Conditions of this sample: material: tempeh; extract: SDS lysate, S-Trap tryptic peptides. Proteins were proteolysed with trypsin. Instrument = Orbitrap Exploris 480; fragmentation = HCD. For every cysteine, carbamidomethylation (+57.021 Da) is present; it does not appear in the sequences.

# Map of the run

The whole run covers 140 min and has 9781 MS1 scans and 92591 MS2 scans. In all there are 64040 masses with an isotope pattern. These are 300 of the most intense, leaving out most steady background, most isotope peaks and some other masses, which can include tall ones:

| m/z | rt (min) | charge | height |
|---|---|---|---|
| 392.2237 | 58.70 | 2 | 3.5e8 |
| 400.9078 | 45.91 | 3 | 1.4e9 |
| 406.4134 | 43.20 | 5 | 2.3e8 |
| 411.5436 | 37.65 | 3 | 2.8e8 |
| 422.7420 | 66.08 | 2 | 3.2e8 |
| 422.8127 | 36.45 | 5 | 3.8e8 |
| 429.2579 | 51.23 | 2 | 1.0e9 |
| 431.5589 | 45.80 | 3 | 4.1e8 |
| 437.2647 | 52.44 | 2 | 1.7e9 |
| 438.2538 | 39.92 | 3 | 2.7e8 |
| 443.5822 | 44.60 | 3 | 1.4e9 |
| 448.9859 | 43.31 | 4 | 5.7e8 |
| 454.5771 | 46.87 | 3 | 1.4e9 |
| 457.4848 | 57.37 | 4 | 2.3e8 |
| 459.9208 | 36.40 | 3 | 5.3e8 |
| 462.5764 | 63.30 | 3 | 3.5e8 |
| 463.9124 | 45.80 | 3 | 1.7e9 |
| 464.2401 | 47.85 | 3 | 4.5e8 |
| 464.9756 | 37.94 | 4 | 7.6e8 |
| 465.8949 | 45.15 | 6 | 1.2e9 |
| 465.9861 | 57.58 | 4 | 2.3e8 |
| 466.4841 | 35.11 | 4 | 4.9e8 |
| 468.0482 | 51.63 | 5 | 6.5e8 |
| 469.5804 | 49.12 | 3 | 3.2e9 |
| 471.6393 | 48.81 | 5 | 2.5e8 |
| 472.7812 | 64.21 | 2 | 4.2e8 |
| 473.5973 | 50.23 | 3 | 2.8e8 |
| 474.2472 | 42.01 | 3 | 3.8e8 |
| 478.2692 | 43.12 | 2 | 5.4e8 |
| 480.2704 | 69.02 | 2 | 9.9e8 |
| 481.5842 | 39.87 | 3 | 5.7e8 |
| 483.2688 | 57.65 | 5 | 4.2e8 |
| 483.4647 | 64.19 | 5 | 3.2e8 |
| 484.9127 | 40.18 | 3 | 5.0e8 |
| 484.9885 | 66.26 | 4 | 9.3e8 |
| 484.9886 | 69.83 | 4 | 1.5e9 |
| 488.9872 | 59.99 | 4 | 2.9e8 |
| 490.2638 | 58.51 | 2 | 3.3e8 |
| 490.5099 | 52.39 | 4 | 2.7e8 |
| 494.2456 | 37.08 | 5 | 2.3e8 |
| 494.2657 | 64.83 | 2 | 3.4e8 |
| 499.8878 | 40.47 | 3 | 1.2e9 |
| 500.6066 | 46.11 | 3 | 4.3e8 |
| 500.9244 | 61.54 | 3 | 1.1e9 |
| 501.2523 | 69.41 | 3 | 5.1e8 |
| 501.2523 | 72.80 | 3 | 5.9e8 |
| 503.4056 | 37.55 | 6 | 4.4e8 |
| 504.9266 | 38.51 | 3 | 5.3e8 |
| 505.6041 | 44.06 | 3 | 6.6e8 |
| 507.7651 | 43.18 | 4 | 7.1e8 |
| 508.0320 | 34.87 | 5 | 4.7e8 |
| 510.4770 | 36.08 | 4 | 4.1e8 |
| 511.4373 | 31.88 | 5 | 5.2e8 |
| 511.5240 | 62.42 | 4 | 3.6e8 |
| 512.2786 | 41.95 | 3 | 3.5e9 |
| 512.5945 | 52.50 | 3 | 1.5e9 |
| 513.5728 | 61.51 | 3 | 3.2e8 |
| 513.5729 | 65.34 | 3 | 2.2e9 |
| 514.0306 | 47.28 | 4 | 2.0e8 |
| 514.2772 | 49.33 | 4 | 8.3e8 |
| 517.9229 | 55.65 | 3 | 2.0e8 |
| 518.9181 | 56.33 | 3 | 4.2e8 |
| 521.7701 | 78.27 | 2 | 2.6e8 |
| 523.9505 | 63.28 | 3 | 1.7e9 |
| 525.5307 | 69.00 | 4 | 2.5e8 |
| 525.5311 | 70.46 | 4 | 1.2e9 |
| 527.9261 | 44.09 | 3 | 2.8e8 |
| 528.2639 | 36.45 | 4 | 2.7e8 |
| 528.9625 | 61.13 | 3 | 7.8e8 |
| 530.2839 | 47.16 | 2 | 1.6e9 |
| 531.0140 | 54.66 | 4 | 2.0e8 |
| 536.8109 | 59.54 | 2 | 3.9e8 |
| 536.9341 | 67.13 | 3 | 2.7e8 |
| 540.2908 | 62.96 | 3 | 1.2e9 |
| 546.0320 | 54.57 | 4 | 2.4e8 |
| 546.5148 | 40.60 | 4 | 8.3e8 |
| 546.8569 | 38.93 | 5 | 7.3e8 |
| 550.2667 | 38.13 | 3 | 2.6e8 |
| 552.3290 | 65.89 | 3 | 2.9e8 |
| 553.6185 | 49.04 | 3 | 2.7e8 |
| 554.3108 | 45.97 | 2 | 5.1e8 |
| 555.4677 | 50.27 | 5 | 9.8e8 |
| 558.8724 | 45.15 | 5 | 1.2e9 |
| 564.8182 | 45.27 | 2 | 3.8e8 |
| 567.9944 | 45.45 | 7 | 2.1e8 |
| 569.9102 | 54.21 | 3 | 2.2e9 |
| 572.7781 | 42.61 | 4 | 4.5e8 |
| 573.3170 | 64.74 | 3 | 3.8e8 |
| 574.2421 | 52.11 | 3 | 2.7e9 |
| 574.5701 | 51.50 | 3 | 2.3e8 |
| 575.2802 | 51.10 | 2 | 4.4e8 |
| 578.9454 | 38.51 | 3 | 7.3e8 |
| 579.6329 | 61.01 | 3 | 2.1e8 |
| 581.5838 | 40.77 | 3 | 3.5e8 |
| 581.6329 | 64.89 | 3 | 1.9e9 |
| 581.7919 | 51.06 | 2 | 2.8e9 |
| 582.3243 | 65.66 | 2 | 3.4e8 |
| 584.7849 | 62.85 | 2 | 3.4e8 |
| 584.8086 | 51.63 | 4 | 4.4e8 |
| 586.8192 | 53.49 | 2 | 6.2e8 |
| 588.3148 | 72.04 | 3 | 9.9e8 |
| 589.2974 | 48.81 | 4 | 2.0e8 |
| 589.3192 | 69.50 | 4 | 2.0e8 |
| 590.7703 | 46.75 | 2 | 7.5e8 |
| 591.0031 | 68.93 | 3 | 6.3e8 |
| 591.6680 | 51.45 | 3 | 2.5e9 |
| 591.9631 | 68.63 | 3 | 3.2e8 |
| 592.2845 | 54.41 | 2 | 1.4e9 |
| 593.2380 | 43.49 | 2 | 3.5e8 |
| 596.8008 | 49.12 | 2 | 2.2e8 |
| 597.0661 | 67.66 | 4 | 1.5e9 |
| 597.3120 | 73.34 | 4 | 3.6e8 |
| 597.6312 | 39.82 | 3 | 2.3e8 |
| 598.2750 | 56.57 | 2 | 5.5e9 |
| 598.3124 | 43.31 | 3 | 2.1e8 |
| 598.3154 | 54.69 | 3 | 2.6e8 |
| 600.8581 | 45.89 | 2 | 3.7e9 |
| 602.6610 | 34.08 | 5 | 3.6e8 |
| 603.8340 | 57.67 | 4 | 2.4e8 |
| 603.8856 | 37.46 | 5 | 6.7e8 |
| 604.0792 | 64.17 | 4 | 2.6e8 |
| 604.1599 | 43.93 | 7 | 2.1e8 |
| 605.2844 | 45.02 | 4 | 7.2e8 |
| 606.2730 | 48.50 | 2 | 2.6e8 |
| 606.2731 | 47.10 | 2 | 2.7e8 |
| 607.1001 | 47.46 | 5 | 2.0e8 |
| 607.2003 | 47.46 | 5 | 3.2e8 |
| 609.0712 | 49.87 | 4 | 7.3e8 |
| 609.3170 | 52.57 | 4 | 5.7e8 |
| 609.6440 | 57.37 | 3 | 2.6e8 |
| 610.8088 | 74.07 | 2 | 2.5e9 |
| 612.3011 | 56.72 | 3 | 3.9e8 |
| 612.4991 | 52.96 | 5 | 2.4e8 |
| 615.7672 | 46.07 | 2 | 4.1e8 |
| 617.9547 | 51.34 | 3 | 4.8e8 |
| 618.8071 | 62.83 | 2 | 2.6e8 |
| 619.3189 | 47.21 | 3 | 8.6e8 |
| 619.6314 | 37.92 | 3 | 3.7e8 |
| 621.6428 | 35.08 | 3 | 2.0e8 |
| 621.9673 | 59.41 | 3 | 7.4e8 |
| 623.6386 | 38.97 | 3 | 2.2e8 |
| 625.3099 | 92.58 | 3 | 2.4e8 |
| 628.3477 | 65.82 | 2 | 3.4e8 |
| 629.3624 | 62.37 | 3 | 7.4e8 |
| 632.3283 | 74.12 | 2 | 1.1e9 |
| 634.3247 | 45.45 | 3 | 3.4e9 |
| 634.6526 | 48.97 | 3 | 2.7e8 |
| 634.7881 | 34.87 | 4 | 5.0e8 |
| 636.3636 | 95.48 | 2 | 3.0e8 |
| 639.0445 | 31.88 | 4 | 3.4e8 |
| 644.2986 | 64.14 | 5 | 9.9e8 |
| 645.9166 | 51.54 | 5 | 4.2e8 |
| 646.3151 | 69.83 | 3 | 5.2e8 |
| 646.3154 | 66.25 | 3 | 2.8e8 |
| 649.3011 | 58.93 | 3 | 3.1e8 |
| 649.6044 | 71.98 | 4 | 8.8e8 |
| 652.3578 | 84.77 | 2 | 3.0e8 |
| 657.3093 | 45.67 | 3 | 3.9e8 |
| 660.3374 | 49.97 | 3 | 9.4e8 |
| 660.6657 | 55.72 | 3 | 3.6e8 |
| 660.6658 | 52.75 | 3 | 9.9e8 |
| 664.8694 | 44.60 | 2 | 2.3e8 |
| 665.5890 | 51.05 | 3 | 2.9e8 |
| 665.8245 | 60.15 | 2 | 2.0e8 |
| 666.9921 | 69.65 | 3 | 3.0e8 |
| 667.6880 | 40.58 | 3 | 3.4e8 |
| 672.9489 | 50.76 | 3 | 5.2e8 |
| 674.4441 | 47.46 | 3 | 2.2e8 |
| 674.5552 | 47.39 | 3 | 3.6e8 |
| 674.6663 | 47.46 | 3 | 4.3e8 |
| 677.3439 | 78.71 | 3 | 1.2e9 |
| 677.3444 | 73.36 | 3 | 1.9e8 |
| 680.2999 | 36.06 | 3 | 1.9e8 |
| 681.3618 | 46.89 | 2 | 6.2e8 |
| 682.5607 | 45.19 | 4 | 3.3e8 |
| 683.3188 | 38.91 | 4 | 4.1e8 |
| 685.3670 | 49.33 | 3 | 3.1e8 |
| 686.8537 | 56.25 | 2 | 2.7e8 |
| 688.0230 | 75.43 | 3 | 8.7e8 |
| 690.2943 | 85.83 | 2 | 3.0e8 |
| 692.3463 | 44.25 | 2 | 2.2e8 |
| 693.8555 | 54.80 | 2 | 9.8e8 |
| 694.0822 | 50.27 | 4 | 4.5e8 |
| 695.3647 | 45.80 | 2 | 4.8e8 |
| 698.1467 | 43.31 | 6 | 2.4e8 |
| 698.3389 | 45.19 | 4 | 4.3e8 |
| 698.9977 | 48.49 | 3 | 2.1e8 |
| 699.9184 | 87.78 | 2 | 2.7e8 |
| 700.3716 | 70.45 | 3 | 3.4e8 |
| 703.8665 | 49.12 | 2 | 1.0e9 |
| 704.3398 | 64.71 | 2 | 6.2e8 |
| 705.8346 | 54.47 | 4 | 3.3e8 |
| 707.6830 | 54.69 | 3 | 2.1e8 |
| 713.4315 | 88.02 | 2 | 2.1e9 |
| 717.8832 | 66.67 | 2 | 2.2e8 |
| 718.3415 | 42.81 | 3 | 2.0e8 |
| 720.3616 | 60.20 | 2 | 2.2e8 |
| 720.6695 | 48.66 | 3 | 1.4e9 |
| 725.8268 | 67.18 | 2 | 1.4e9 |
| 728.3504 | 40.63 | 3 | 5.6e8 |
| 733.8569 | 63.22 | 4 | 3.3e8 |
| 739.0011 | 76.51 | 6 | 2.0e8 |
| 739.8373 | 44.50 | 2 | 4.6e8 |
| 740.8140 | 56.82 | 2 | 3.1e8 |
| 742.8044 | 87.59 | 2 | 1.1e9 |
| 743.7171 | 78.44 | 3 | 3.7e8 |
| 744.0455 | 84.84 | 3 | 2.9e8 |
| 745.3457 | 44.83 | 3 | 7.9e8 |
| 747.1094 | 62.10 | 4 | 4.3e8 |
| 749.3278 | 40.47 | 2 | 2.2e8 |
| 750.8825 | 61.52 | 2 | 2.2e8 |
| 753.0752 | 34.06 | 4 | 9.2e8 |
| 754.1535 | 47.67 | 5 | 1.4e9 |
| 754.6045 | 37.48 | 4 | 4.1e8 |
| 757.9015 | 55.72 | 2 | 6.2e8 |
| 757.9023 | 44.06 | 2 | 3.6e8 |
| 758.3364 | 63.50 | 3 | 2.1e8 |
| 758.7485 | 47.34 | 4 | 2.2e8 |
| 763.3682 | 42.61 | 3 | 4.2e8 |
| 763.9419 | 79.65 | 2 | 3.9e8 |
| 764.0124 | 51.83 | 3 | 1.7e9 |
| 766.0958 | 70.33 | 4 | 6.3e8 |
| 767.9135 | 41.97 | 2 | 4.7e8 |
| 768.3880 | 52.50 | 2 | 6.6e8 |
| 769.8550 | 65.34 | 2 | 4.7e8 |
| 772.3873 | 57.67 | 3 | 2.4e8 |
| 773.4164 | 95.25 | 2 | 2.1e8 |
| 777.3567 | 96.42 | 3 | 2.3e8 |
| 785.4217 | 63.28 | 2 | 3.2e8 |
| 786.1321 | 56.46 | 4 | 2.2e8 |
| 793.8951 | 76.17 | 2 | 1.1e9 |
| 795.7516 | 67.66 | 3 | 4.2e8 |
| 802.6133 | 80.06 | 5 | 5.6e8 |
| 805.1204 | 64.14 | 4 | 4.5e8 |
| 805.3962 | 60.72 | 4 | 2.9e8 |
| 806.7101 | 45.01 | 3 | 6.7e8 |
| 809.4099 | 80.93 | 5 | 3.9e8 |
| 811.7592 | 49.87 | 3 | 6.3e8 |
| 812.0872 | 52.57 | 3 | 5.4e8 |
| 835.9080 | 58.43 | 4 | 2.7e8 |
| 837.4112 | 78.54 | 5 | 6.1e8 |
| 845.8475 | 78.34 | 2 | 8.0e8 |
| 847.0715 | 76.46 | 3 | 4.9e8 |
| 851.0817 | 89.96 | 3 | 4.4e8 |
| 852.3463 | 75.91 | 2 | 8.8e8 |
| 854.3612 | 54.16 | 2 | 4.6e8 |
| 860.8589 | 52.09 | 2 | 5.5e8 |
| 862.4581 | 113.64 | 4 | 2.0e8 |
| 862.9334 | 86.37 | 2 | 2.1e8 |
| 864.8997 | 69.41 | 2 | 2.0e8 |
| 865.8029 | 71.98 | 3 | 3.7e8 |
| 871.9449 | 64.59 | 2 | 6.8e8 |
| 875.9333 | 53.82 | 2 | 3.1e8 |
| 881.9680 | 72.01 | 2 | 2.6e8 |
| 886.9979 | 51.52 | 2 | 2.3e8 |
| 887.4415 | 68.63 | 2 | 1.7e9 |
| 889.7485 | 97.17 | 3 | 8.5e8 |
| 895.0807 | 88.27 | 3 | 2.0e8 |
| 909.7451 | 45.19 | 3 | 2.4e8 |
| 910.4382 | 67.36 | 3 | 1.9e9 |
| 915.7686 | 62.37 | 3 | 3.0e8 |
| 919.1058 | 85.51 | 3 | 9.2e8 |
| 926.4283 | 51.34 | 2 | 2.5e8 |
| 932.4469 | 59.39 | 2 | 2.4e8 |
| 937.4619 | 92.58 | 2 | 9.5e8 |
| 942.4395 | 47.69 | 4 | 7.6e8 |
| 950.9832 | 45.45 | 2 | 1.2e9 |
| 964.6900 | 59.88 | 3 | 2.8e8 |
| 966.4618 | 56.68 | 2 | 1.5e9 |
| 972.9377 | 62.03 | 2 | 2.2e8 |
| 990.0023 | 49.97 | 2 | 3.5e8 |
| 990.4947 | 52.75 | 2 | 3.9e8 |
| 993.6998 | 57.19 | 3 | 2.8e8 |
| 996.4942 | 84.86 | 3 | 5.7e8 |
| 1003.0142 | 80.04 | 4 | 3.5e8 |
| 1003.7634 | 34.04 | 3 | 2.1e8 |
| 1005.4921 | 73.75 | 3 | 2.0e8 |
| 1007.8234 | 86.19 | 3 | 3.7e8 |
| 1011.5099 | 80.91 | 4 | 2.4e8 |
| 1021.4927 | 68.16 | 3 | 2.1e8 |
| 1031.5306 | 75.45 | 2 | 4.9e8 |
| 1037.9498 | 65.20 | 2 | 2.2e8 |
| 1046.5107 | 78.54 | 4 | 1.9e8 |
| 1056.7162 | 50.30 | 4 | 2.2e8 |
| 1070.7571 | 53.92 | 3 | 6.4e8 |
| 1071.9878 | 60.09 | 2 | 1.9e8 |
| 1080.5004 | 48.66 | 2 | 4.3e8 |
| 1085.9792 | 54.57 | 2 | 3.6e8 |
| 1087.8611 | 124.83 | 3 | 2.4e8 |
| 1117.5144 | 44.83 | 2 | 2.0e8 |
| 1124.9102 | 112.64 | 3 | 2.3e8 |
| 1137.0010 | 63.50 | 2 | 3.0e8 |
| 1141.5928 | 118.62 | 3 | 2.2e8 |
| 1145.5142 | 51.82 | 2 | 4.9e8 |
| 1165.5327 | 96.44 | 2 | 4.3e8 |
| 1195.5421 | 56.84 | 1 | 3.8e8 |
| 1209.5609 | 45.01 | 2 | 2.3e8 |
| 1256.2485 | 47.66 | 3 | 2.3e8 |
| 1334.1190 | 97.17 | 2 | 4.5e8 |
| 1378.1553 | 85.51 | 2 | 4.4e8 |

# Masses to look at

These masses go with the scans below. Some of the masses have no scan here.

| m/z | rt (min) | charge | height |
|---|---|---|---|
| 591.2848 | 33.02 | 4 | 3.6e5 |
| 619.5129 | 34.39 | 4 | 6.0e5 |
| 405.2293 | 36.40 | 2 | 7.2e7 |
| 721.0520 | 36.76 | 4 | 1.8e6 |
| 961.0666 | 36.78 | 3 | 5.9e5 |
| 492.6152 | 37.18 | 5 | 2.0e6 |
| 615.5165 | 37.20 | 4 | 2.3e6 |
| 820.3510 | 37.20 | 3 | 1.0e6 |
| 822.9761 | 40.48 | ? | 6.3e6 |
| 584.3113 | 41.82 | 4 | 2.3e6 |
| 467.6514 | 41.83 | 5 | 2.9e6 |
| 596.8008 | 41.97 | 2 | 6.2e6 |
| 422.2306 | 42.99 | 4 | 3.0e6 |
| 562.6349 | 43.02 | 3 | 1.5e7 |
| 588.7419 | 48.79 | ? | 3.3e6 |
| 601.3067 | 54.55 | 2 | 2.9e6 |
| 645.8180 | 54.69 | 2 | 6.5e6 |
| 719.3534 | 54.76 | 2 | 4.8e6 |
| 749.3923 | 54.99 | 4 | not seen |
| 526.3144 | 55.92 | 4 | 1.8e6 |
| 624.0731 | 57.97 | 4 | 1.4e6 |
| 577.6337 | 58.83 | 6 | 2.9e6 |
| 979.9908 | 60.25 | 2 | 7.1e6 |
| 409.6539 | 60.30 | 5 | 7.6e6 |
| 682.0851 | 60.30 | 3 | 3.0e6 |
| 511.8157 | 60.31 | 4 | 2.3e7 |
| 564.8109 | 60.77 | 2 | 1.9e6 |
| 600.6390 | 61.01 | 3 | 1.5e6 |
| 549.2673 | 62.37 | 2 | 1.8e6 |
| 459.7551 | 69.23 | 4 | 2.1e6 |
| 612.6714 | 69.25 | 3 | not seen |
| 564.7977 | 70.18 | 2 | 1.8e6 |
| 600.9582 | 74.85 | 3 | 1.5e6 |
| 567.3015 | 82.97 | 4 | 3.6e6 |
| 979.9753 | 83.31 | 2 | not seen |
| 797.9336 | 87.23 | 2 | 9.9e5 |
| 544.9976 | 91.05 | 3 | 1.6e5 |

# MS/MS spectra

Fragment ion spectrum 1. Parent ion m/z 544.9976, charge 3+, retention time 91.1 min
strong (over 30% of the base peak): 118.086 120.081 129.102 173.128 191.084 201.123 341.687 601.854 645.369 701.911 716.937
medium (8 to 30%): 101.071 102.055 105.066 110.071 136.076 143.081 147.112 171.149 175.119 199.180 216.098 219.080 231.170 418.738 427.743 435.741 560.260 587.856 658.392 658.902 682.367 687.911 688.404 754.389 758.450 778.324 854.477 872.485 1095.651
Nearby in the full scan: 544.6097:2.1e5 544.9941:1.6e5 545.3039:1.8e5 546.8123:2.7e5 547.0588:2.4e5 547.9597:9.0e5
Fragment annotation: 173.128: a(2) | 645.369: b(13)++ | 201.123: b(2) | 701.911: b(14)++ | 716.937: y(14)++ | 118.086: y(1) | 110.071: immonium H | 231.170: y(2) | 1095.651: b(11) | 758.450: b(15)++
Potential peptides:
* SLASRLPAVLSHGIIV (90%)

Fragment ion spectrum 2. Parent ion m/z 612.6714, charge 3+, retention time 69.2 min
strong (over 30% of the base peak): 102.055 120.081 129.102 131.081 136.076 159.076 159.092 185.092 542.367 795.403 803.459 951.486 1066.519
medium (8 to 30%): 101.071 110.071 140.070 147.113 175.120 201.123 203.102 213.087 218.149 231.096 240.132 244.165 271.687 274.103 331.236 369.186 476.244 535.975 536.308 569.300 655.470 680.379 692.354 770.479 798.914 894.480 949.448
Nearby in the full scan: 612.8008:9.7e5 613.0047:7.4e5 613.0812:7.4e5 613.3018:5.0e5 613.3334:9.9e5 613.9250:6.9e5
Fragment annotation: 129.102: y(1)-H2O | 1066.519: b(10) | 803.459: y(15)++ | 120.081: immonium F | 542.367: y(5) | 102.055: a(1) | 203.102: a(2) | 110.071: immonium H | 770.479: y(7) | 536.308: y(15)+++ isotope | 147.113: y(1) | 535.975: y(15)+++ | 213.087: b(2)-H2O | 949.448: b(9)-H2O | 271.687: y(5)++ | 231.096: b(2) | 240.132: internal-PAA
Potential peptides:
* ETPAAHVFNVDLPGLKK (90%)

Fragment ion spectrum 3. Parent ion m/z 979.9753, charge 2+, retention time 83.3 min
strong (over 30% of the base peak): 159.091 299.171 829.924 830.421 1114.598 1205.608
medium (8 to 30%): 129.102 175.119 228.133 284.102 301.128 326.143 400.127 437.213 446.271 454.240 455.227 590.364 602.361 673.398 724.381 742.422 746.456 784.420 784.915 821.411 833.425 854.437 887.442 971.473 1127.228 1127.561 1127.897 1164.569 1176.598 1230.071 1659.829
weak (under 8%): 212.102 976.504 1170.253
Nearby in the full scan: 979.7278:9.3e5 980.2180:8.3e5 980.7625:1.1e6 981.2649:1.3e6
Fragment annotation: 830.421: y(15)++ isotope | 1205.608: y(11) | 829.924: y(15)++ | 159.091: immonium W | 299.171: internal-AGVA | 454.240: internal-PNNK | 971.473: precursor-NH3++ | 228.133: internal-AGV | 821.411: y(15)-NH3++ | 175.119: y(1) | 301.128: b(2) | 724.381: y(13)++ | 673.398: y(7) | 446.271: y(4) | 326.143: internal-NPN | 602.361: y(6) | 284.102: b(2)-NH3 | 833.425: y(8)
Potential peptides:
* WNPNNKPFQCAGVALSR (90%)

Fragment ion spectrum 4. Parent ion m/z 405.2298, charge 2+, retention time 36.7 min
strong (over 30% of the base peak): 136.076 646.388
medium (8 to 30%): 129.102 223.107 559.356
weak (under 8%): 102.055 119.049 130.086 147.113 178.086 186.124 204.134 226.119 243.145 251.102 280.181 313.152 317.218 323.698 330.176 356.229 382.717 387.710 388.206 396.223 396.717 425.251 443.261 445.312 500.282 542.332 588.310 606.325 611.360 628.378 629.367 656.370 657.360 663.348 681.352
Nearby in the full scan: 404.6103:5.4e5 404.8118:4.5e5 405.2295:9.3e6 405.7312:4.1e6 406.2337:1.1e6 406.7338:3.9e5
Fragment annotation: 136.076: immonium Y | 646.388: y(6) | 559.356: y(5) | 223.107: a(2) | 129.102: y(1)-H2O | 396.717: precursor-NH3++ | 204.134: y(2) | 251.102: b(2) | 317.218: y(3) | 443.261: internal-SNKL | 147.113: y(1) | 323.698: y(6)++ | 629.367: y(6)-NH3 | 628.378: y(6)-H2O | 445.312: y(4) | 396.223: precursor-H2O++ | 130.086: y(1)-NH3 | 330.176: internal-SNK | 606.325: b(5) | 542.332: y(5)-NH3 | 356.229: internal-NKL | 243.145: internal-NK | 663.348: b(6) | 588.310: b(5)-H2O | 280.181: y(5)++ | 186.124: y(2)-H2O
Potential peptides:
* YSNKLGK (99%)

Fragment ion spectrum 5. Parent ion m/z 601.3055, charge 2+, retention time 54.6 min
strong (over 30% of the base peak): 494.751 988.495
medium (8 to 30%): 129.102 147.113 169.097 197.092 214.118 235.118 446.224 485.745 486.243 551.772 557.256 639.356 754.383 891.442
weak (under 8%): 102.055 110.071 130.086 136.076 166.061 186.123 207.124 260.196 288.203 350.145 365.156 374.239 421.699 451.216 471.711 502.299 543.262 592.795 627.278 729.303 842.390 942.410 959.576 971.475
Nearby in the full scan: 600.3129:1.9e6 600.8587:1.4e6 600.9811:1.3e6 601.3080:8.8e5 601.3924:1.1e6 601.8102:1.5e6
Fragment annotation: 494.751: y(8)++ | 988.495: y(8) | 446.224: y(7)++ | 214.118: b(2) | 129.102: y(1)-H2O | 754.383: y(6) | 639.356: y(5) | 147.113: y(1) | 235.118: internal-PH | 891.442: y(7) | 486.243: y(8)-NH3++ | 485.745: y(8)-H2O++ | 551.772: y(9)++ | 197.092: b(2)-NH3 | 471.711: b(8)++ | 729.303: internal-PHDHQN | 186.123: a(2) | 543.262: y(9)-NH3++ | 110.071: immonium H | 350.145: internal-PHD | 130.086: y(1)-NH3 | 592.795: precursor-NH3++ | 260.196: y(2) | 374.239: y(3) | 971.475: y(8)-NH3 | 207.124: internal-PH-CO | 502.299: y(4) | 942.410: b(8)
Potential peptides:
* VNPHDHQNLK (99%)

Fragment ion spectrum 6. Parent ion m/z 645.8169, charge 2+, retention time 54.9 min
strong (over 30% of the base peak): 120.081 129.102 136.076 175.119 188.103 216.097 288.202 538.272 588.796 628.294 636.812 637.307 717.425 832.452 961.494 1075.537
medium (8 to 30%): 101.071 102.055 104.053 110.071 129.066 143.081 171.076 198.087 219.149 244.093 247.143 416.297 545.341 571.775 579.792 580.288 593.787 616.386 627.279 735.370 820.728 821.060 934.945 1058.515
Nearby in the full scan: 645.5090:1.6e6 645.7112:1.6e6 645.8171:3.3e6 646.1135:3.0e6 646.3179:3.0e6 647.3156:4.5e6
Fragment annotation: 1075.537: y(9) | 637.307: precursor-NH3++ | 216.097: b(2) | 832.452: y(7) | 188.103: a(2) | 961.494: y(8) | 717.425: y(6) | 588.796: y(10)++ | 538.272: y(9)++ | 288.202: y(2) | 636.812: precursor-H2O++ | 175.119: y(1) | 1058.515: y(9)-NH3 | 416.297: y(3) | 198.087: b(2)-H2O | 102.055: immonium E | 545.341: y(4) | 580.288: y(10)-NH3++ | 579.792: y(10)-H2O++ | 244.093: internal-NE
Potential peptides:
* NTNEDTAEKLR (99%)

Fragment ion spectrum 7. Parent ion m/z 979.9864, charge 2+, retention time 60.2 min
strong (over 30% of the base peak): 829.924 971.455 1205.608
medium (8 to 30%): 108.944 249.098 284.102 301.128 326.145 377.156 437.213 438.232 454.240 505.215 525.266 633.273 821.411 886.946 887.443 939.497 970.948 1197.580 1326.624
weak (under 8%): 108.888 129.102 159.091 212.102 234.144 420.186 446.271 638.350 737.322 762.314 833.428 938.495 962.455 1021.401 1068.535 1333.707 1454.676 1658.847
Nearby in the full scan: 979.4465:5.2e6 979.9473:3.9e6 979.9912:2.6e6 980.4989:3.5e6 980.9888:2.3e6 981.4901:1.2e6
The same precursor as scan 3, but 23 min earlier. Shared peaks include that scan's b(2), y(4), y(8), y(11) and y(15)++.
Fragment annotation: 1205.608: y(11) | 829.924: y(15)++ | 454.240: internal-PNNK | 821.411: y(15)-NH3++ | 326.145: internal-NPN | 887.443: y(16)++ isotope | 301.128: b(2) | 886.946: y(16)++ | 284.102: b(2)-NH3 | 1333.707: y(12) | 212.102: internal-NP | 1658.847: y(15) | 833.428: y(8) | 159.091: immonium W | 446.271: y(4)
Potential peptides:
* WNPNNKPFQCAGVALSR (90%)

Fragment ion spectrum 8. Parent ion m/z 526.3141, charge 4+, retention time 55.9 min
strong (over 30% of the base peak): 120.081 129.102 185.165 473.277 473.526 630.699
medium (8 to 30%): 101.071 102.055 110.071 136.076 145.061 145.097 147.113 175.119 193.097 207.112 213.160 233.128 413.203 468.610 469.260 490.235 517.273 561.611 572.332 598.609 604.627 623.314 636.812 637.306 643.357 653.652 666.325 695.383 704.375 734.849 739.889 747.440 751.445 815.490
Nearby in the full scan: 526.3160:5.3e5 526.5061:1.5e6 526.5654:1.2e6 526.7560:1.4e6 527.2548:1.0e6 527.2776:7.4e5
Fragment annotation: 129.102: y(1)-H2O | 185.165: a(2) | 630.699: y(16)+++ | 473.277: b(4) | 136.076: immonium Y | 747.440: y(6) | 101.071: immonium Q | 147.113: y(1) | 213.160: b(2) | 815.490: y(14)++ | 751.445: y(13)++
Potential peptides:
* LVPYKIVNKDGKPYIQVK (90%)

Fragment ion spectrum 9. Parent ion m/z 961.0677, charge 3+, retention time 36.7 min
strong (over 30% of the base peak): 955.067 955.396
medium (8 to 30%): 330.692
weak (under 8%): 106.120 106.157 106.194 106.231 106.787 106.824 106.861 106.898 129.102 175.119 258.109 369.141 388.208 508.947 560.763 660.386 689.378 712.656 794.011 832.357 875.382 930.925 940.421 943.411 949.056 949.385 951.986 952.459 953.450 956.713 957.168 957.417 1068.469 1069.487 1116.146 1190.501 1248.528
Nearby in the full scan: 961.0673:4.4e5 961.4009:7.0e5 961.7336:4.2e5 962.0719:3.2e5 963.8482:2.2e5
Fragment annotation: 955.396: precursor-NH3+++ | 955.067: precursor-H2O+++ | 330.692: y(5)++ | 175.119: y(1) | 1068.469: y(17)++ | 388.208: y(6)++ | 560.763: y(9)++ | 258.109: b(2) | 1190.501: y(19)++ | 660.386: y(5) | 930.925: y(15)-NH3++ | 369.141: b(3)-H2O
Potential peptides:
* QEEDEDEEQQRESEESEDSELRR (90%)

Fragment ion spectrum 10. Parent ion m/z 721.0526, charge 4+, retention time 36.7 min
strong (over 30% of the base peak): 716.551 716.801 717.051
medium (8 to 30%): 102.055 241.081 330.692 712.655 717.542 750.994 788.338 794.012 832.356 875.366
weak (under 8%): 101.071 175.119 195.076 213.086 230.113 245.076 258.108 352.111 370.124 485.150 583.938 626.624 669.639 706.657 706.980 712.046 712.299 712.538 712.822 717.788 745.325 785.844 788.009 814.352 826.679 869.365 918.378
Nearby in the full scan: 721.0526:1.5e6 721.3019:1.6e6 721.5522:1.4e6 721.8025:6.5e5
Same neutral mass as scan 9, at another charge and at about the same time. The peaks in common include scan 9's b(2), y(1) and y(5)++.
Fragment annotation: 716.801: precursor-NH3++++ | 717.051: precursor-NH3++++ isotope | 716.551: precursor-H2O++++ | 750.994: y(18)+++ | 832.356: y(20)+++ | 875.366: y(21)+++ | 712.655: y(17)+++ | 794.012: y(19)+++ | 241.081: b(2)-NH3 | 102.055: immonium E | 330.692: y(5)++ | 669.639: y(16)+++ | 245.076: internal-ED | 626.624: y(15)+++ | 918.378: y(22)+++ | 230.113: a(2) | 258.108: b(2) | 485.150: b(4)-NH3 | 175.119: y(1) | 101.071: a(1) | 370.124: b(3)-NH3 | 583.938: y(14)+++
Potential peptides:
* QEEDEDEEQQRESEESEDSELRR (99%)

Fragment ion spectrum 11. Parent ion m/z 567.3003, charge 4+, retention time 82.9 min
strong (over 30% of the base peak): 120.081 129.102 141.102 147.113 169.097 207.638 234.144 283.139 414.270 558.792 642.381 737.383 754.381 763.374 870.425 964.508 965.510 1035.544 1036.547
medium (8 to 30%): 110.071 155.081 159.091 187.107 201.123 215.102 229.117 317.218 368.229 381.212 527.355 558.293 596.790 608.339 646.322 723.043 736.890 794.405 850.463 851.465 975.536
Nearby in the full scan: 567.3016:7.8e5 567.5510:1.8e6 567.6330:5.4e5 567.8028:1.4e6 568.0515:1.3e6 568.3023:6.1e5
Fragment annotation: 414.270: y(4) | 129.102: y(1)-H2O | 120.081: immonium F | 642.381: y(6) | 207.638: y(4)++ | 763.374: b(13)++ | 147.113: y(1) | 870.425: b(15)++ | 596.790: b(10)++ | 159.091: immonium W | 110.071: immonium H | 527.355: y(5) | 723.043: y(19)+++ | 215.102: b(2) | 187.107: a(2) | 317.218: y(3) | 646.322: b(11)++
Potential peptides:
* VDWKETPQAHVFSVDLPGLK (99%)

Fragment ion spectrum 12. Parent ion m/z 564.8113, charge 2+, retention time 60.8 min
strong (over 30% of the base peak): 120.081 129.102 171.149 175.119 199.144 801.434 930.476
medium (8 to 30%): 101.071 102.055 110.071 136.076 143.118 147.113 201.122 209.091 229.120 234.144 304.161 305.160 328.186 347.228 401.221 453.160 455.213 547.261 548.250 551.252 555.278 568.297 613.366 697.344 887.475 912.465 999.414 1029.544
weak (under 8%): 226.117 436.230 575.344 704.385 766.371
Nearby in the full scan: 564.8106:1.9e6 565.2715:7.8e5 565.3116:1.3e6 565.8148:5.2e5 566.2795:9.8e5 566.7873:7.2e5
Fragment annotation: 171.149: a(2) | 801.434: y(7) | 129.102: y(1)-H2O | 199.144: b(2) | 930.476: y(8) | 102.055: immonium E | 912.465: y(8)-H2O | 401.221: y(7)++ | 234.144: y(2) | 147.113: y(1) | 347.228: y(3) | 201.122: internal-IS | 328.186: b(3) | 455.213: internal-VEPE | 229.120: internal-VE | 568.297: internal-PEDII | 1029.544: y(9) | 575.344: y(5) | 704.385: y(6)
Potential peptides:
* VVEPEDIISK (99%)

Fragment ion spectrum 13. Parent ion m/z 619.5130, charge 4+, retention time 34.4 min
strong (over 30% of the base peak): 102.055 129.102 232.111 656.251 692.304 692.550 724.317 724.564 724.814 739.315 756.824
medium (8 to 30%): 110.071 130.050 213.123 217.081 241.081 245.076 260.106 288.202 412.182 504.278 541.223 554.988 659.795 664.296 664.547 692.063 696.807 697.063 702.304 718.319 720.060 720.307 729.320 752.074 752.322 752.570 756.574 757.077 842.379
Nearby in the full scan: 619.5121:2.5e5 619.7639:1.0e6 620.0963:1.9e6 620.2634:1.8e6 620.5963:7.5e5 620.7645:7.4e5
Fragment annotation: 102.055: immonium E | 232.111: a(2) | 739.315: y(18)+++ | 129.102: y(1)-H2O | 260.106: b(2) | 110.071: immonium H
Potential peptides:
* CVPSGTYGNKHECPCYRDM(ox)K (60%)

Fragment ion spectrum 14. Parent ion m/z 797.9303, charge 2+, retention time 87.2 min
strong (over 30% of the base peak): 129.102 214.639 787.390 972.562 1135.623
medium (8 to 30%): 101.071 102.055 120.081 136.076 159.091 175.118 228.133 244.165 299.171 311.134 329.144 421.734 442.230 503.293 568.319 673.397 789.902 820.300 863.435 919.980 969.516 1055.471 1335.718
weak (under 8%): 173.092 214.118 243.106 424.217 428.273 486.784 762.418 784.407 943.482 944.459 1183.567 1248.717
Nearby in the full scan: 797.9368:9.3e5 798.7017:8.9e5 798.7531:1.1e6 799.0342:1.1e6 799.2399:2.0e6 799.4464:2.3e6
Fragment annotation: 972.562: y(8) | 1135.623: y(9) | 329.144: b(4)-H2O | 120.081: immonium F | 136.076: immonium Y | 175.118: y(1) | 442.230: b(5)-H2O | 568.319: y(9)++ | 503.293: y(4)-NH3 | 101.071: immonium Q | 486.784: y(8)++ | 943.482: b(9)-H2O | 762.418: y(6) | 214.118: internal-NV | 173.092: b(2) | 1248.717: y(10)
Potential peptides:
* ATSSIYPLQNVFVR (99%)

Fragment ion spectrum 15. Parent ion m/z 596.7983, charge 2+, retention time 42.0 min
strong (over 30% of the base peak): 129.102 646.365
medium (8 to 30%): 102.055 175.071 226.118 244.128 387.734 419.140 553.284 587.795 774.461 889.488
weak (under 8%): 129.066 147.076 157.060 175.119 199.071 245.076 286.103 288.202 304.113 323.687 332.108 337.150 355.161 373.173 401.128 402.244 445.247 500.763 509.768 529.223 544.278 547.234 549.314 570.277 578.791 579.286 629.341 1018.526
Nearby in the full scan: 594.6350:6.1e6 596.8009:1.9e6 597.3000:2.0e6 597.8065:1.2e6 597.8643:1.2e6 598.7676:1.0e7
Fragment annotation: 646.365: y(5) | 889.488: y(7) | 774.461: y(6) | 244.128: internal-DK | 587.795: precursor-H2O++ | 175.071: b(2) | 553.284: y(9)++ | 419.140: b(4) | 387.734: y(6)++ | 102.055: immonium E | 147.076: a(2) | 286.103: b(3)-H2O | 500.763: y(8)-H2O++ | 1018.526: y(8) | 175.119: y(1) | 509.768: y(8)++ | 445.247: y(7)++ | 157.060: b(2)-H2O | 549.314: y(4) | 245.076: internal-ED | 332.108: internal-SED | 629.341: y(5)-NH3 | 304.113: b(3) | 401.128: b(4)-H2O | 402.244: y(3) | 355.161: internal-EDK-H2O | 547.234: b(5) | 288.202: y(2) | 323.687: y(5)++ | 529.223: b(5)-H2O | 373.173: internal-EDK | 544.278: y(9)-H2O++
Potential peptides:
* SSEDKPFNLR (99%)

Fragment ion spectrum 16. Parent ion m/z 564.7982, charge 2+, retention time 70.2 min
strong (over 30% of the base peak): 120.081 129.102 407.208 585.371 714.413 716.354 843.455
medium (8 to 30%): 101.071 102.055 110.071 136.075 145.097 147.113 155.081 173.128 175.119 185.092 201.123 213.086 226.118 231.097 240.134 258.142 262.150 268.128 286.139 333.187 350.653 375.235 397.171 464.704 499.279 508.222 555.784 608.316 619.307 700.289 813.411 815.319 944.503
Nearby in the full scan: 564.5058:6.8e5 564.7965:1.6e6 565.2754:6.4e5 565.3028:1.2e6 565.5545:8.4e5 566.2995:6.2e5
Fragment annotation: 585.371: y(5) | 714.413: y(6) | 843.455: y(7) | 185.092: b(2) | 268.128: b(3)-H2O | 175.119: y(1) | 397.171: b(4)-H2O | 944.503: y(8) | 102.055: immonium E | 286.139: b(3) | 262.150: y(2) | 231.097: internal-TE | 173.128: internal-LS-CO | 201.123: internal-LS | 213.086: internal-TE-H2O | 258.142: a(3) | 375.235: y(3)
Potential peptides:
* (ac)-AATEEPILSR (99%)

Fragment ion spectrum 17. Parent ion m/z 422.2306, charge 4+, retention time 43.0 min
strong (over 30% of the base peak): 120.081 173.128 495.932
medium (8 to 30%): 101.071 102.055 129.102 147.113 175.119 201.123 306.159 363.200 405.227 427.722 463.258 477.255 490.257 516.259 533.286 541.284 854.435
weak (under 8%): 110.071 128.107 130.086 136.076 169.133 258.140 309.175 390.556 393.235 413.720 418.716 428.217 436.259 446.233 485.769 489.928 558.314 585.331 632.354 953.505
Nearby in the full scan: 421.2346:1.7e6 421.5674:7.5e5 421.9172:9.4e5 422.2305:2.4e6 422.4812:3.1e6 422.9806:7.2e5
Fragment annotation: 173.128: a(2) | 495.932: y(12)+++ | 533.286: y(4) | 405.227: y(3) | 463.258: b(8)++ | 201.123: b(2) | 306.159: y(2) | 175.119: y(1) | 516.259: y(4)-NH3 | 101.071: immonium Q | 102.055: immonium E | 632.354: y(5) | 309.175: b(8)+++
Potential peptides:
* SIPVRKEDEVQVMR (99%)

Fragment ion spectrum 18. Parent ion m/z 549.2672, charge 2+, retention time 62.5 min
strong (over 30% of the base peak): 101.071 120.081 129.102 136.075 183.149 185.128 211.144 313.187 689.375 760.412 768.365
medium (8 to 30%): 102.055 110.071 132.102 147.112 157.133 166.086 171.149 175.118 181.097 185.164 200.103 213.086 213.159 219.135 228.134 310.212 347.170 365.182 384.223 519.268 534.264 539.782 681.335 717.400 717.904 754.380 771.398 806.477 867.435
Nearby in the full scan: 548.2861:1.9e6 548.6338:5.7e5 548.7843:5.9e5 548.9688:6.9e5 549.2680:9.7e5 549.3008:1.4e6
Fragment annotation: 129.102: y(1)-H2O | 768.365: y(6) | 120.081: immonium F | 867.435: y(7) | 534.264: y(4) | 102.055: a(1) | 681.335: y(5) | 213.086: b(2)-H2O | 147.112: y(1)
Potential peptides:
* ETVSFSWNK (99%)

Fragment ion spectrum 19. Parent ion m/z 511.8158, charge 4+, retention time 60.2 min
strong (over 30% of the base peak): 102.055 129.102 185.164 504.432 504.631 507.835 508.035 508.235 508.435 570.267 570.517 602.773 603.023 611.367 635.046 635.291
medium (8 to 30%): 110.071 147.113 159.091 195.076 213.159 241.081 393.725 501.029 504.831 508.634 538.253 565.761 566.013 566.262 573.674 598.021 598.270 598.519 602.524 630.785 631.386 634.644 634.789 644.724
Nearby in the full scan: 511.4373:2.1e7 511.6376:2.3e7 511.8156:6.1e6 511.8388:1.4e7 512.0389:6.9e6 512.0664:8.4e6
Fragment annotation: 185.164: a(2) | 611.367: y(15)+++ | 573.674: y(14)+++ | 213.159: b(2) | 631.386: y(10)++
Potential peptides:
* LVLSKNKPLVVQFQKFR (60%)

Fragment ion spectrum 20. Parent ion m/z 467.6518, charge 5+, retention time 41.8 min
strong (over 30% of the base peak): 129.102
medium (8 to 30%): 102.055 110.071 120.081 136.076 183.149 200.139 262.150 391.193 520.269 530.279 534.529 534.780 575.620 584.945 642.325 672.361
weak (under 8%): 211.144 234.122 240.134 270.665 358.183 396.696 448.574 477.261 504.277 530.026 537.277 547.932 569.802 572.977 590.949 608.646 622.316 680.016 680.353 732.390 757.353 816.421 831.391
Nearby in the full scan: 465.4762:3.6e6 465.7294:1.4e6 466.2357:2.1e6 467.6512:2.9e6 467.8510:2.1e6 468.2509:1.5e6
Fragment annotation: 672.361: y(11)++ | 391.193: y(3) | 642.325: y(16)+++ | 262.150: y(2) | 102.055: immonium E | 200.139: b(2) | 110.071: immonium H | 575.620: y(14)+++ | 680.353: y(17)+++ isotope | 358.183: y(6)-NH3++ | 504.277: y(4) | 537.277: y(13)+++ | 732.390: y(6) | 608.646: y(15)+++ | 448.574: y(11)+++ | 680.016: y(17)+++
Potential peptides:
* AKPLTVDHEPEKEKDLIESR (99%)

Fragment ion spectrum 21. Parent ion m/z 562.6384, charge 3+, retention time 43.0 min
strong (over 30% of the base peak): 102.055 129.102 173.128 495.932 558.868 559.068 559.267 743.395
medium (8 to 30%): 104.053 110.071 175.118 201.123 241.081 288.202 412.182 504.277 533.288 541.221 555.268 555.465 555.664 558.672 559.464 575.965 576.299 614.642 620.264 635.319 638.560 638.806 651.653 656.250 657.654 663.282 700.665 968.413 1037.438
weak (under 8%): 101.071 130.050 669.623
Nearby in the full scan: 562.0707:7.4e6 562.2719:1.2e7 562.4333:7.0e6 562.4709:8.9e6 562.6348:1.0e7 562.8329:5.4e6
The same neutral mass as scan 17, at another charge and at about the same time. The peaks in common include that scan's b(2), y(1), y(4) and y(12)+++.
Fragment annotation: 743.395: y(12)++ | 173.128: a(2) | 102.055: immonium E | 495.932: y(12)+++ | 533.288: y(4) | 175.118: y(1) | 104.053: immonium M | 201.123: b(2) | 101.071: immonium Q
Potential peptides:
* SIPVRKEDEVQVMR (60%)

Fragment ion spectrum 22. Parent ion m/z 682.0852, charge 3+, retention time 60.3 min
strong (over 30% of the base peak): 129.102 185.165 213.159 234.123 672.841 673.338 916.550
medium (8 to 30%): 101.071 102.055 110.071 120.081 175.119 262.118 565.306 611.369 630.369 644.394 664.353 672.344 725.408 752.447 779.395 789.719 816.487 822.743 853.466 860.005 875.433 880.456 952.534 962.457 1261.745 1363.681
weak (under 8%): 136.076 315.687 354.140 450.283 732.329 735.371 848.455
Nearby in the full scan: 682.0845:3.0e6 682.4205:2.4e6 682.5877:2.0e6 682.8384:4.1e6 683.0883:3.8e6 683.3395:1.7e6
Fragment annotation: 185.165: a(2) | 916.550: y(15)++ | 213.159: b(2) | 175.119: y(1) | 611.369: y(15)+++ | 860.005: y(14)++ | 853.466: y(6) | 120.081: immonium F | 952.534: y(7) | 1261.745: y(10) | 725.408: y(5) | 101.071: immonium Q | 752.447: y(12)++ | 644.394: y(16)+++ | 816.487: y(13)++ | 450.283: y(3)
Potential peptides:
* LVLSKNKPLVVQFQKFR (99%)

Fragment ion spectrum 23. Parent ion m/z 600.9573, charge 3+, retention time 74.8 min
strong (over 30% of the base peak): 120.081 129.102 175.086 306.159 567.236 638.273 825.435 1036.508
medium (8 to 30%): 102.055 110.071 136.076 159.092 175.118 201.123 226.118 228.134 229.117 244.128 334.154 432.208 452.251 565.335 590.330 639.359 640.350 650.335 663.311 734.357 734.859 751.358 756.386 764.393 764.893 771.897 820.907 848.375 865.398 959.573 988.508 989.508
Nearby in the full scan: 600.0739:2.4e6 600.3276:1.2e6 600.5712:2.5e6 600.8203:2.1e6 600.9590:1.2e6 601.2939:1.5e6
Fragment annotation: 129.102: y(1)-H2O | 120.081: immonium F | 1036.508: y(9) | 306.159: a(2) | 639.359: y(5) | 432.208: internal-STKD | 865.398: y(7)-NH3 | 734.859: y(13)++ isotope | 734.357: y(13)++ | 650.335: b(5) | 159.092: immonium W | 334.154: b(2)
Potential peptides:
* FWSTKDPGQDPFTFK (90%)

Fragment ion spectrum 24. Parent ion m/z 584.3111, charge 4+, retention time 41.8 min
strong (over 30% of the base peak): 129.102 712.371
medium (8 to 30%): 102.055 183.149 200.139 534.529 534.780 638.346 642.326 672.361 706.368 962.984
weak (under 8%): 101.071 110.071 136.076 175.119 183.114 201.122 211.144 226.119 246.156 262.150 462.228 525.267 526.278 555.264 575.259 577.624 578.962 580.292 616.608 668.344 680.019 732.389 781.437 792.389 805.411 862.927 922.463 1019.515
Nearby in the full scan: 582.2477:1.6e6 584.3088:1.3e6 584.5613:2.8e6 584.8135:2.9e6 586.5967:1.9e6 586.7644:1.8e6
Same neutral mass as scan 20, in a different charge state and at about the same time. The peaks in common include that scan's b(2), y(2), y(6), y(11)++, y(16)+++ and y(17)+++.
Fragment annotation: 712.371: y(18)+++ | 200.139: b(2) | 102.055: immonium E | 962.984: y(16)++ | 534.780: y(18)++++ isotope | 672.361: y(11)++ | 534.529: y(18)++++ | 642.326: y(16)+++ | 805.411: y(13)++ | 262.150: y(2) | 680.019: y(17)+++ | 732.389: y(6) | 862.927: y(14)++ | 175.119: y(1) | 183.114: b(2)-NH3 | 110.071: immonium H
Potential peptides:
* AKPLTVDHEPEKEKDLIESR (90%)

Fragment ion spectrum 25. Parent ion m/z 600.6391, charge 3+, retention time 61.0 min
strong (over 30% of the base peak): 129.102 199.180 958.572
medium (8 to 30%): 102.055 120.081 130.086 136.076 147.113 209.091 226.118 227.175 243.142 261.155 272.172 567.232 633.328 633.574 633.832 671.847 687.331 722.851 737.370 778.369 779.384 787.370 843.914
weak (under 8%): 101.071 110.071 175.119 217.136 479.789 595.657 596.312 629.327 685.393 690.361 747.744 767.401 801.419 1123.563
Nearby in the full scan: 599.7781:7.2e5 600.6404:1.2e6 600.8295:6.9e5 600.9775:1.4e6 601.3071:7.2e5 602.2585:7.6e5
Fragment annotation: 129.102: y(1)-H2O | 199.180: a(2) | 787.370: y(13)++ | 147.113: y(1) | 102.055: immonium E | 120.081: immonium F | 843.914: y(14)++ | 136.076: immonium Y | 227.175: b(2) | 722.851: y(12)++ | 779.384: y(6) | 261.155: y(2) | 778.369: y(13)-H2O++ | 130.086: y(1)-NH3 | 243.142: y(4)-H2O++ | 687.331: y(11)++ | 1123.563: y(9)
Potential peptides:
* ILEASYDTKFEEINK (99%)

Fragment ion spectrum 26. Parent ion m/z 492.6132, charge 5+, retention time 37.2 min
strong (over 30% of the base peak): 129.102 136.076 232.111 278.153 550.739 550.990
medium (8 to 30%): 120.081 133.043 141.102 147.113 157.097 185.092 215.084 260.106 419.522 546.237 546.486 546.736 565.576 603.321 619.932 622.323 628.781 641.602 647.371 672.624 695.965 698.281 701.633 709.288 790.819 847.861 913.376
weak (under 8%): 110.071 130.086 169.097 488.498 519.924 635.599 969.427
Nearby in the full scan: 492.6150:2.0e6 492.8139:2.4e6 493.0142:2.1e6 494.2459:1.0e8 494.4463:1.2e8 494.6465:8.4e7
Fragment annotation: 232.111: a(2) | 278.153: y(2) | 136.076: immonium Y | 129.102: y(1)-H2O | 701.633: y(17)+++ | 260.106: b(2) | 619.932: y(14)+++ | 147.113: y(1) | 565.576: y(13)+++ | 133.043: a(1) | 698.281: y(10)++ | 672.624: y(16)+++ | 157.097: internal-PS-CO | 847.861: y(13)++ | 185.092: internal-PS | 130.086: y(1)-NH3 | 969.427: y(7) | 110.071: immonium H
Potential peptides:
* CVPSGTYGNKHECPCYRDMK (90%)

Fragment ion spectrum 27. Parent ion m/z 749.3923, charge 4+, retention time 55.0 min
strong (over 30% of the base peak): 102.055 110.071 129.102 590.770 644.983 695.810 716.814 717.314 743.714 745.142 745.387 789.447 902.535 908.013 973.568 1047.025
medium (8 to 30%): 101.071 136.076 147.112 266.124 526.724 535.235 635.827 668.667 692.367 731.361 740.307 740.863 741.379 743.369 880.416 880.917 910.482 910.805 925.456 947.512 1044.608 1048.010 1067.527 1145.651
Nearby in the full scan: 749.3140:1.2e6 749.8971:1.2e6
Fragment annotation: 129.102: y(1)-H2O | 590.770: b(10)++ | 745.387: precursor-NH3++++ isotope | 789.447: y(8) | 908.013: y(19)++ | 110.071: immonium H | 745.142: precursor-NH3++++ | 973.568: y(10) | 902.535: y(9) | 102.055: immonium E | 1047.025: b(20)++ | 147.112: y(1) | 910.482: y(27)+++ | 266.124: b(2) | 101.071: immonium Q | 526.724: b(9)++ | 1145.651: y(12) | 925.456: b(17)++ | 1044.608: y(11)
Potential peptides:
* HQEENKGNDKPSTISLATAAIADKAVSAK (90%)

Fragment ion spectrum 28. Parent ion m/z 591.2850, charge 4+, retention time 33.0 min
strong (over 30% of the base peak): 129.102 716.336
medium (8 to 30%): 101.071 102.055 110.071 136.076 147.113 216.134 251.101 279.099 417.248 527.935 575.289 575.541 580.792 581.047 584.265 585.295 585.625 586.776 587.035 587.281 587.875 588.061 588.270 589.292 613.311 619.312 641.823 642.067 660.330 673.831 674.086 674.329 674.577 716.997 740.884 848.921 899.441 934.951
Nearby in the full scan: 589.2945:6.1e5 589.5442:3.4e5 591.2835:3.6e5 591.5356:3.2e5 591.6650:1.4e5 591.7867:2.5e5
Fragment annotation: 129.102: y(1)-H2O | 716.336: y(20)+++ | 587.281: precursor-NH3++++ isotope | 587.035: precursor-NH3++++ | 136.076: immonium Y | 589.292: y(6) | 216.134: b(2) | 934.951: y(18)++ | 899.441: y(17)++ | 147.113: y(1) | 586.776: precursor-H2O++++ | 740.884: y(14)++ | 527.935: y(15)+++ | 848.921: y(16)++ | 101.071: immonium Q | 660.330: y(7) | 417.248: y(4)
Potential peptides:
* SKDYATDTAQKSKDYAGDAAQK (90%)

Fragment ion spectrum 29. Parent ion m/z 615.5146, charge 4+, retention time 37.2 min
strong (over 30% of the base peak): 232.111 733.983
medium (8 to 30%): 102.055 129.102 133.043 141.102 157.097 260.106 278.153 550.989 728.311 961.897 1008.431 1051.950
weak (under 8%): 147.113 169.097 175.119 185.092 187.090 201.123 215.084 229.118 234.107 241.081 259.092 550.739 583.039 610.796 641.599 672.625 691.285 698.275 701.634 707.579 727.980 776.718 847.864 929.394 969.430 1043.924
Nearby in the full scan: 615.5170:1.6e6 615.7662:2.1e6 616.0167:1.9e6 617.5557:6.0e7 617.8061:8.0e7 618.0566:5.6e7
Same neutral mass as scan 26, at another charge and at about the same time. Recurring here: that scan's b(2), y(1), y(2), y(7), y(10)++, y(13)++, y(16)+++ and y(17)+++.
Fragment annotation: 232.111: a(2) | 733.983: y(18)+++ | 1051.950: y(17)++ | 260.106: b(2) | 129.102: y(1)-H2O | 1008.431: y(16)++ | 278.153: y(2) | 728.311: b(18)+++ isotope | 550.989: y(18)++++ isotope | 157.097: internal-PS-CO | 102.055: immonium E | 133.043: a(1) | 185.092: internal-PS | 929.394: y(14)++ | 701.634: y(17)+++ | 550.739: y(18)++++ | 727.980: b(18)+++ | 969.430: y(7) | 847.864: y(13)++ | 147.113: y(1) | 698.275: y(10)++ | 672.625: y(16)+++
Potential peptides:
* CVPSGTYGNKHECPCYRDMK (90%)

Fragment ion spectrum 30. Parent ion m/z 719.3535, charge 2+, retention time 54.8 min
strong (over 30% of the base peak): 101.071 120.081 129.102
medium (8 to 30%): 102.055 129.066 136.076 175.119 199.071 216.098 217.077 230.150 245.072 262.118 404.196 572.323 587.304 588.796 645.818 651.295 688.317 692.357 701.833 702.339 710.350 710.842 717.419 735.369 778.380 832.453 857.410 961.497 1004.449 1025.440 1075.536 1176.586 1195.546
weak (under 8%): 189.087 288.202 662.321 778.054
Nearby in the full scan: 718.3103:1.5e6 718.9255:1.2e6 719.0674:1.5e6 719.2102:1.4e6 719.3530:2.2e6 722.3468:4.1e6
Relative to scan 6, this peptide measures about 147.07 Da heavier. Shared peaks include that scan's y(1), y(2), y(6), y(7), y(8), y(9) and y(10)++.
Fragment annotation: 120.081: immonium F | 102.055: immonium E | 1176.586: y(10) | 710.842: precursor-NH3++ | 1075.536: y(9) | 832.453: y(7) | 262.118: b(2) | 588.796: y(10)++ | 961.497: y(8) | 175.119: y(1) | 710.350: precursor-H2O++ | 717.419: y(6) | 645.818: y(11)++ | 216.098: internal-NT | 288.202: y(2)
Potential peptides:
* FNTNEDTAEKLR (99%)

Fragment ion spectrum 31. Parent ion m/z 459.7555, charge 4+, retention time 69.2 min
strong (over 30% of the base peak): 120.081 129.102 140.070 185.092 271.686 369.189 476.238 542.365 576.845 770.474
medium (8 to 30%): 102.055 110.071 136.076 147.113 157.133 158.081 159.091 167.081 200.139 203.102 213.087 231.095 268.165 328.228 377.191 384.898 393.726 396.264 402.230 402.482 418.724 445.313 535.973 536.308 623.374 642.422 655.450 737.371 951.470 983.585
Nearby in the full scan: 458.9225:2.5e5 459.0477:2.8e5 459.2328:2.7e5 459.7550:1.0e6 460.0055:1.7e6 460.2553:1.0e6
The same neutral mass as scan 2, at another charge and at about the same time. Recurring here: that scan's b(2), y(1), y(5), y(5)++, y(7) and y(15)+++.
Fragment annotation: 542.365: y(5) | 271.686: y(5)++ | 120.081: immonium F | 129.102: y(1)-H2O | 770.474: y(7) | 213.087: b(2)-H2O | 203.102: a(2) | 377.191: internal-PAAH | 536.308: y(15)+++ isotope | 445.313: y(4) | 402.482: y(15)++++ isotope | 147.113: y(1) | 102.055: a(1) | 655.450: y(6) | 110.071: immonium H | 535.973: y(15)+++ | 402.230: y(15)++++ | 231.095: b(2) | 268.165: internal-LPG | 328.228: y(6)++ | 983.585: y(9)
Potential peptides:
* ETPAAHVFNVDLPGLKK (90%)

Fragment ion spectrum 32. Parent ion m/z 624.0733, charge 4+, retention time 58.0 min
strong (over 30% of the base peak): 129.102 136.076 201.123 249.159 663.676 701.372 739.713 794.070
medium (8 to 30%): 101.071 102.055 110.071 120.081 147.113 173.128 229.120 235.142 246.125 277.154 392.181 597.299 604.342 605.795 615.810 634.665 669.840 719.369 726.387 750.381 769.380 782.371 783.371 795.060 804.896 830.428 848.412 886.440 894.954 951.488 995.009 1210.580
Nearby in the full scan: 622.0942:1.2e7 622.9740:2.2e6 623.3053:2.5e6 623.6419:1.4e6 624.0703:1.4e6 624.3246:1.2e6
Fragment annotation: 739.713: y(21)+++ | 136.076: immonium Y | 249.159: a(2) | 663.676: y(19)+++ | 794.070: y(22)+++ | 201.123: internal-IS | 701.372: y(20)+++ | 102.055: immonium E | 605.795: y(12)++ | 995.009: y(19)++ | 392.181: b(3) | 669.840: y(13)++ | 277.154: b(2) | 830.428: y(16)++ | 894.954: y(17)++ | 173.128: internal-IS-CO | 719.369: y(7) | 848.412: y(8) | 110.071: immonium H | 604.342: y(6) | 1210.580: y(12) | 634.665: y(18)+++ | 886.440: y(17)-NH3++ | 951.488: y(18)++ | 229.120: internal-DI
Potential peptides:
* IYDISLEAHIKPAGHEDSGVVSR (99%)

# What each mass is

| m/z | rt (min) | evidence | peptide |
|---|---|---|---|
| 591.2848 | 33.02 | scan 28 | SKDYATDTAQKSKDYAGDAAQK |
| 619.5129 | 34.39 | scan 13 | CVPSGTYGNKHECPCYRDM(ox)K (uncertain) |
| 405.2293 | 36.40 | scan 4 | YSNKLGK |
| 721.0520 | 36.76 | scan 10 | QEEDEDEEQQRESEESEDSELRR |
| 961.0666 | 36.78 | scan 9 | QEEDEDEEQQRESEESEDSELRR |
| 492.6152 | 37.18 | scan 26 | CVPSGTYGNKHECPCYRDMK |
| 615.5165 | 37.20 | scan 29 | CVPSGTYGNKHECPCYRDMK |
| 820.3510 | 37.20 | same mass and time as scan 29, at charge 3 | CVPSGTYGNKHECPCYRDMK |
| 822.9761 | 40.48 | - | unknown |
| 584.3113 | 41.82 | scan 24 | AKPLTVDHEPEKEKDLIESR |
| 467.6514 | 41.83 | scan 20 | AKPLTVDHEPEKEKDLIESR |
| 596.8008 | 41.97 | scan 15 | SSEDKPFNLR |
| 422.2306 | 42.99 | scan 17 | SIPVRKEDEVQVMR |
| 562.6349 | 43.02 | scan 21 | SIPVRKEDEVQVMR (uncertain) |
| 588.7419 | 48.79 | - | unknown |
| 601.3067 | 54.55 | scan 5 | VNPHDHQNLK |
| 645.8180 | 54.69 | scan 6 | NTNEDTAEKLR |
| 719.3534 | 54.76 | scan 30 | FNTNEDTAEKLR |
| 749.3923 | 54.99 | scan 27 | HQEENKGNDKPSTISLATAAIADKAVSAK |
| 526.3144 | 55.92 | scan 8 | LVPYKIVNKDGKPYIQVK |
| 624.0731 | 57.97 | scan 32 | IYDISLEAHIKPAGHEDSGVVSR |
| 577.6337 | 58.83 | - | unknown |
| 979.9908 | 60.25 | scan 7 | WNPNNKPFQCAGVALSR |
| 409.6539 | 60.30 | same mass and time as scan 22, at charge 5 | LVLSKNKPLVVQFQKFR |
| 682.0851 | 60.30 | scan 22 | LVLSKNKPLVVQFQKFR |
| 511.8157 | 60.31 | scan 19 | LVLSKNKPLVVQFQKFR (uncertain) |
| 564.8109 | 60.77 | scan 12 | VVEPEDIISK |
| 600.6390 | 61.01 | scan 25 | ILEASYDTKFEEINK |
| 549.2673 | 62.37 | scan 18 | ETVSFSWNK |
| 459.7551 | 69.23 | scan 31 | ETPAAHVFNVDLPGLKK |
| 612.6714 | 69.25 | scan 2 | ETPAAHVFNVDLPGLKK |
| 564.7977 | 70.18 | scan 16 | (ac)-AATEEPILSR |
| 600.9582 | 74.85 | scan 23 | FWSTKDPGQDPFTFK |
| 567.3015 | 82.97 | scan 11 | VDWKETPQAHVFSVDLPGLK |
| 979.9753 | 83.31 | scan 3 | WNPNNKPFQCAGVALSR |
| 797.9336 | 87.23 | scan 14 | ATSSIYPLQNVFVR |
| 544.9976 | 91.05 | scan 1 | SLASRLPAVLSHGIIV |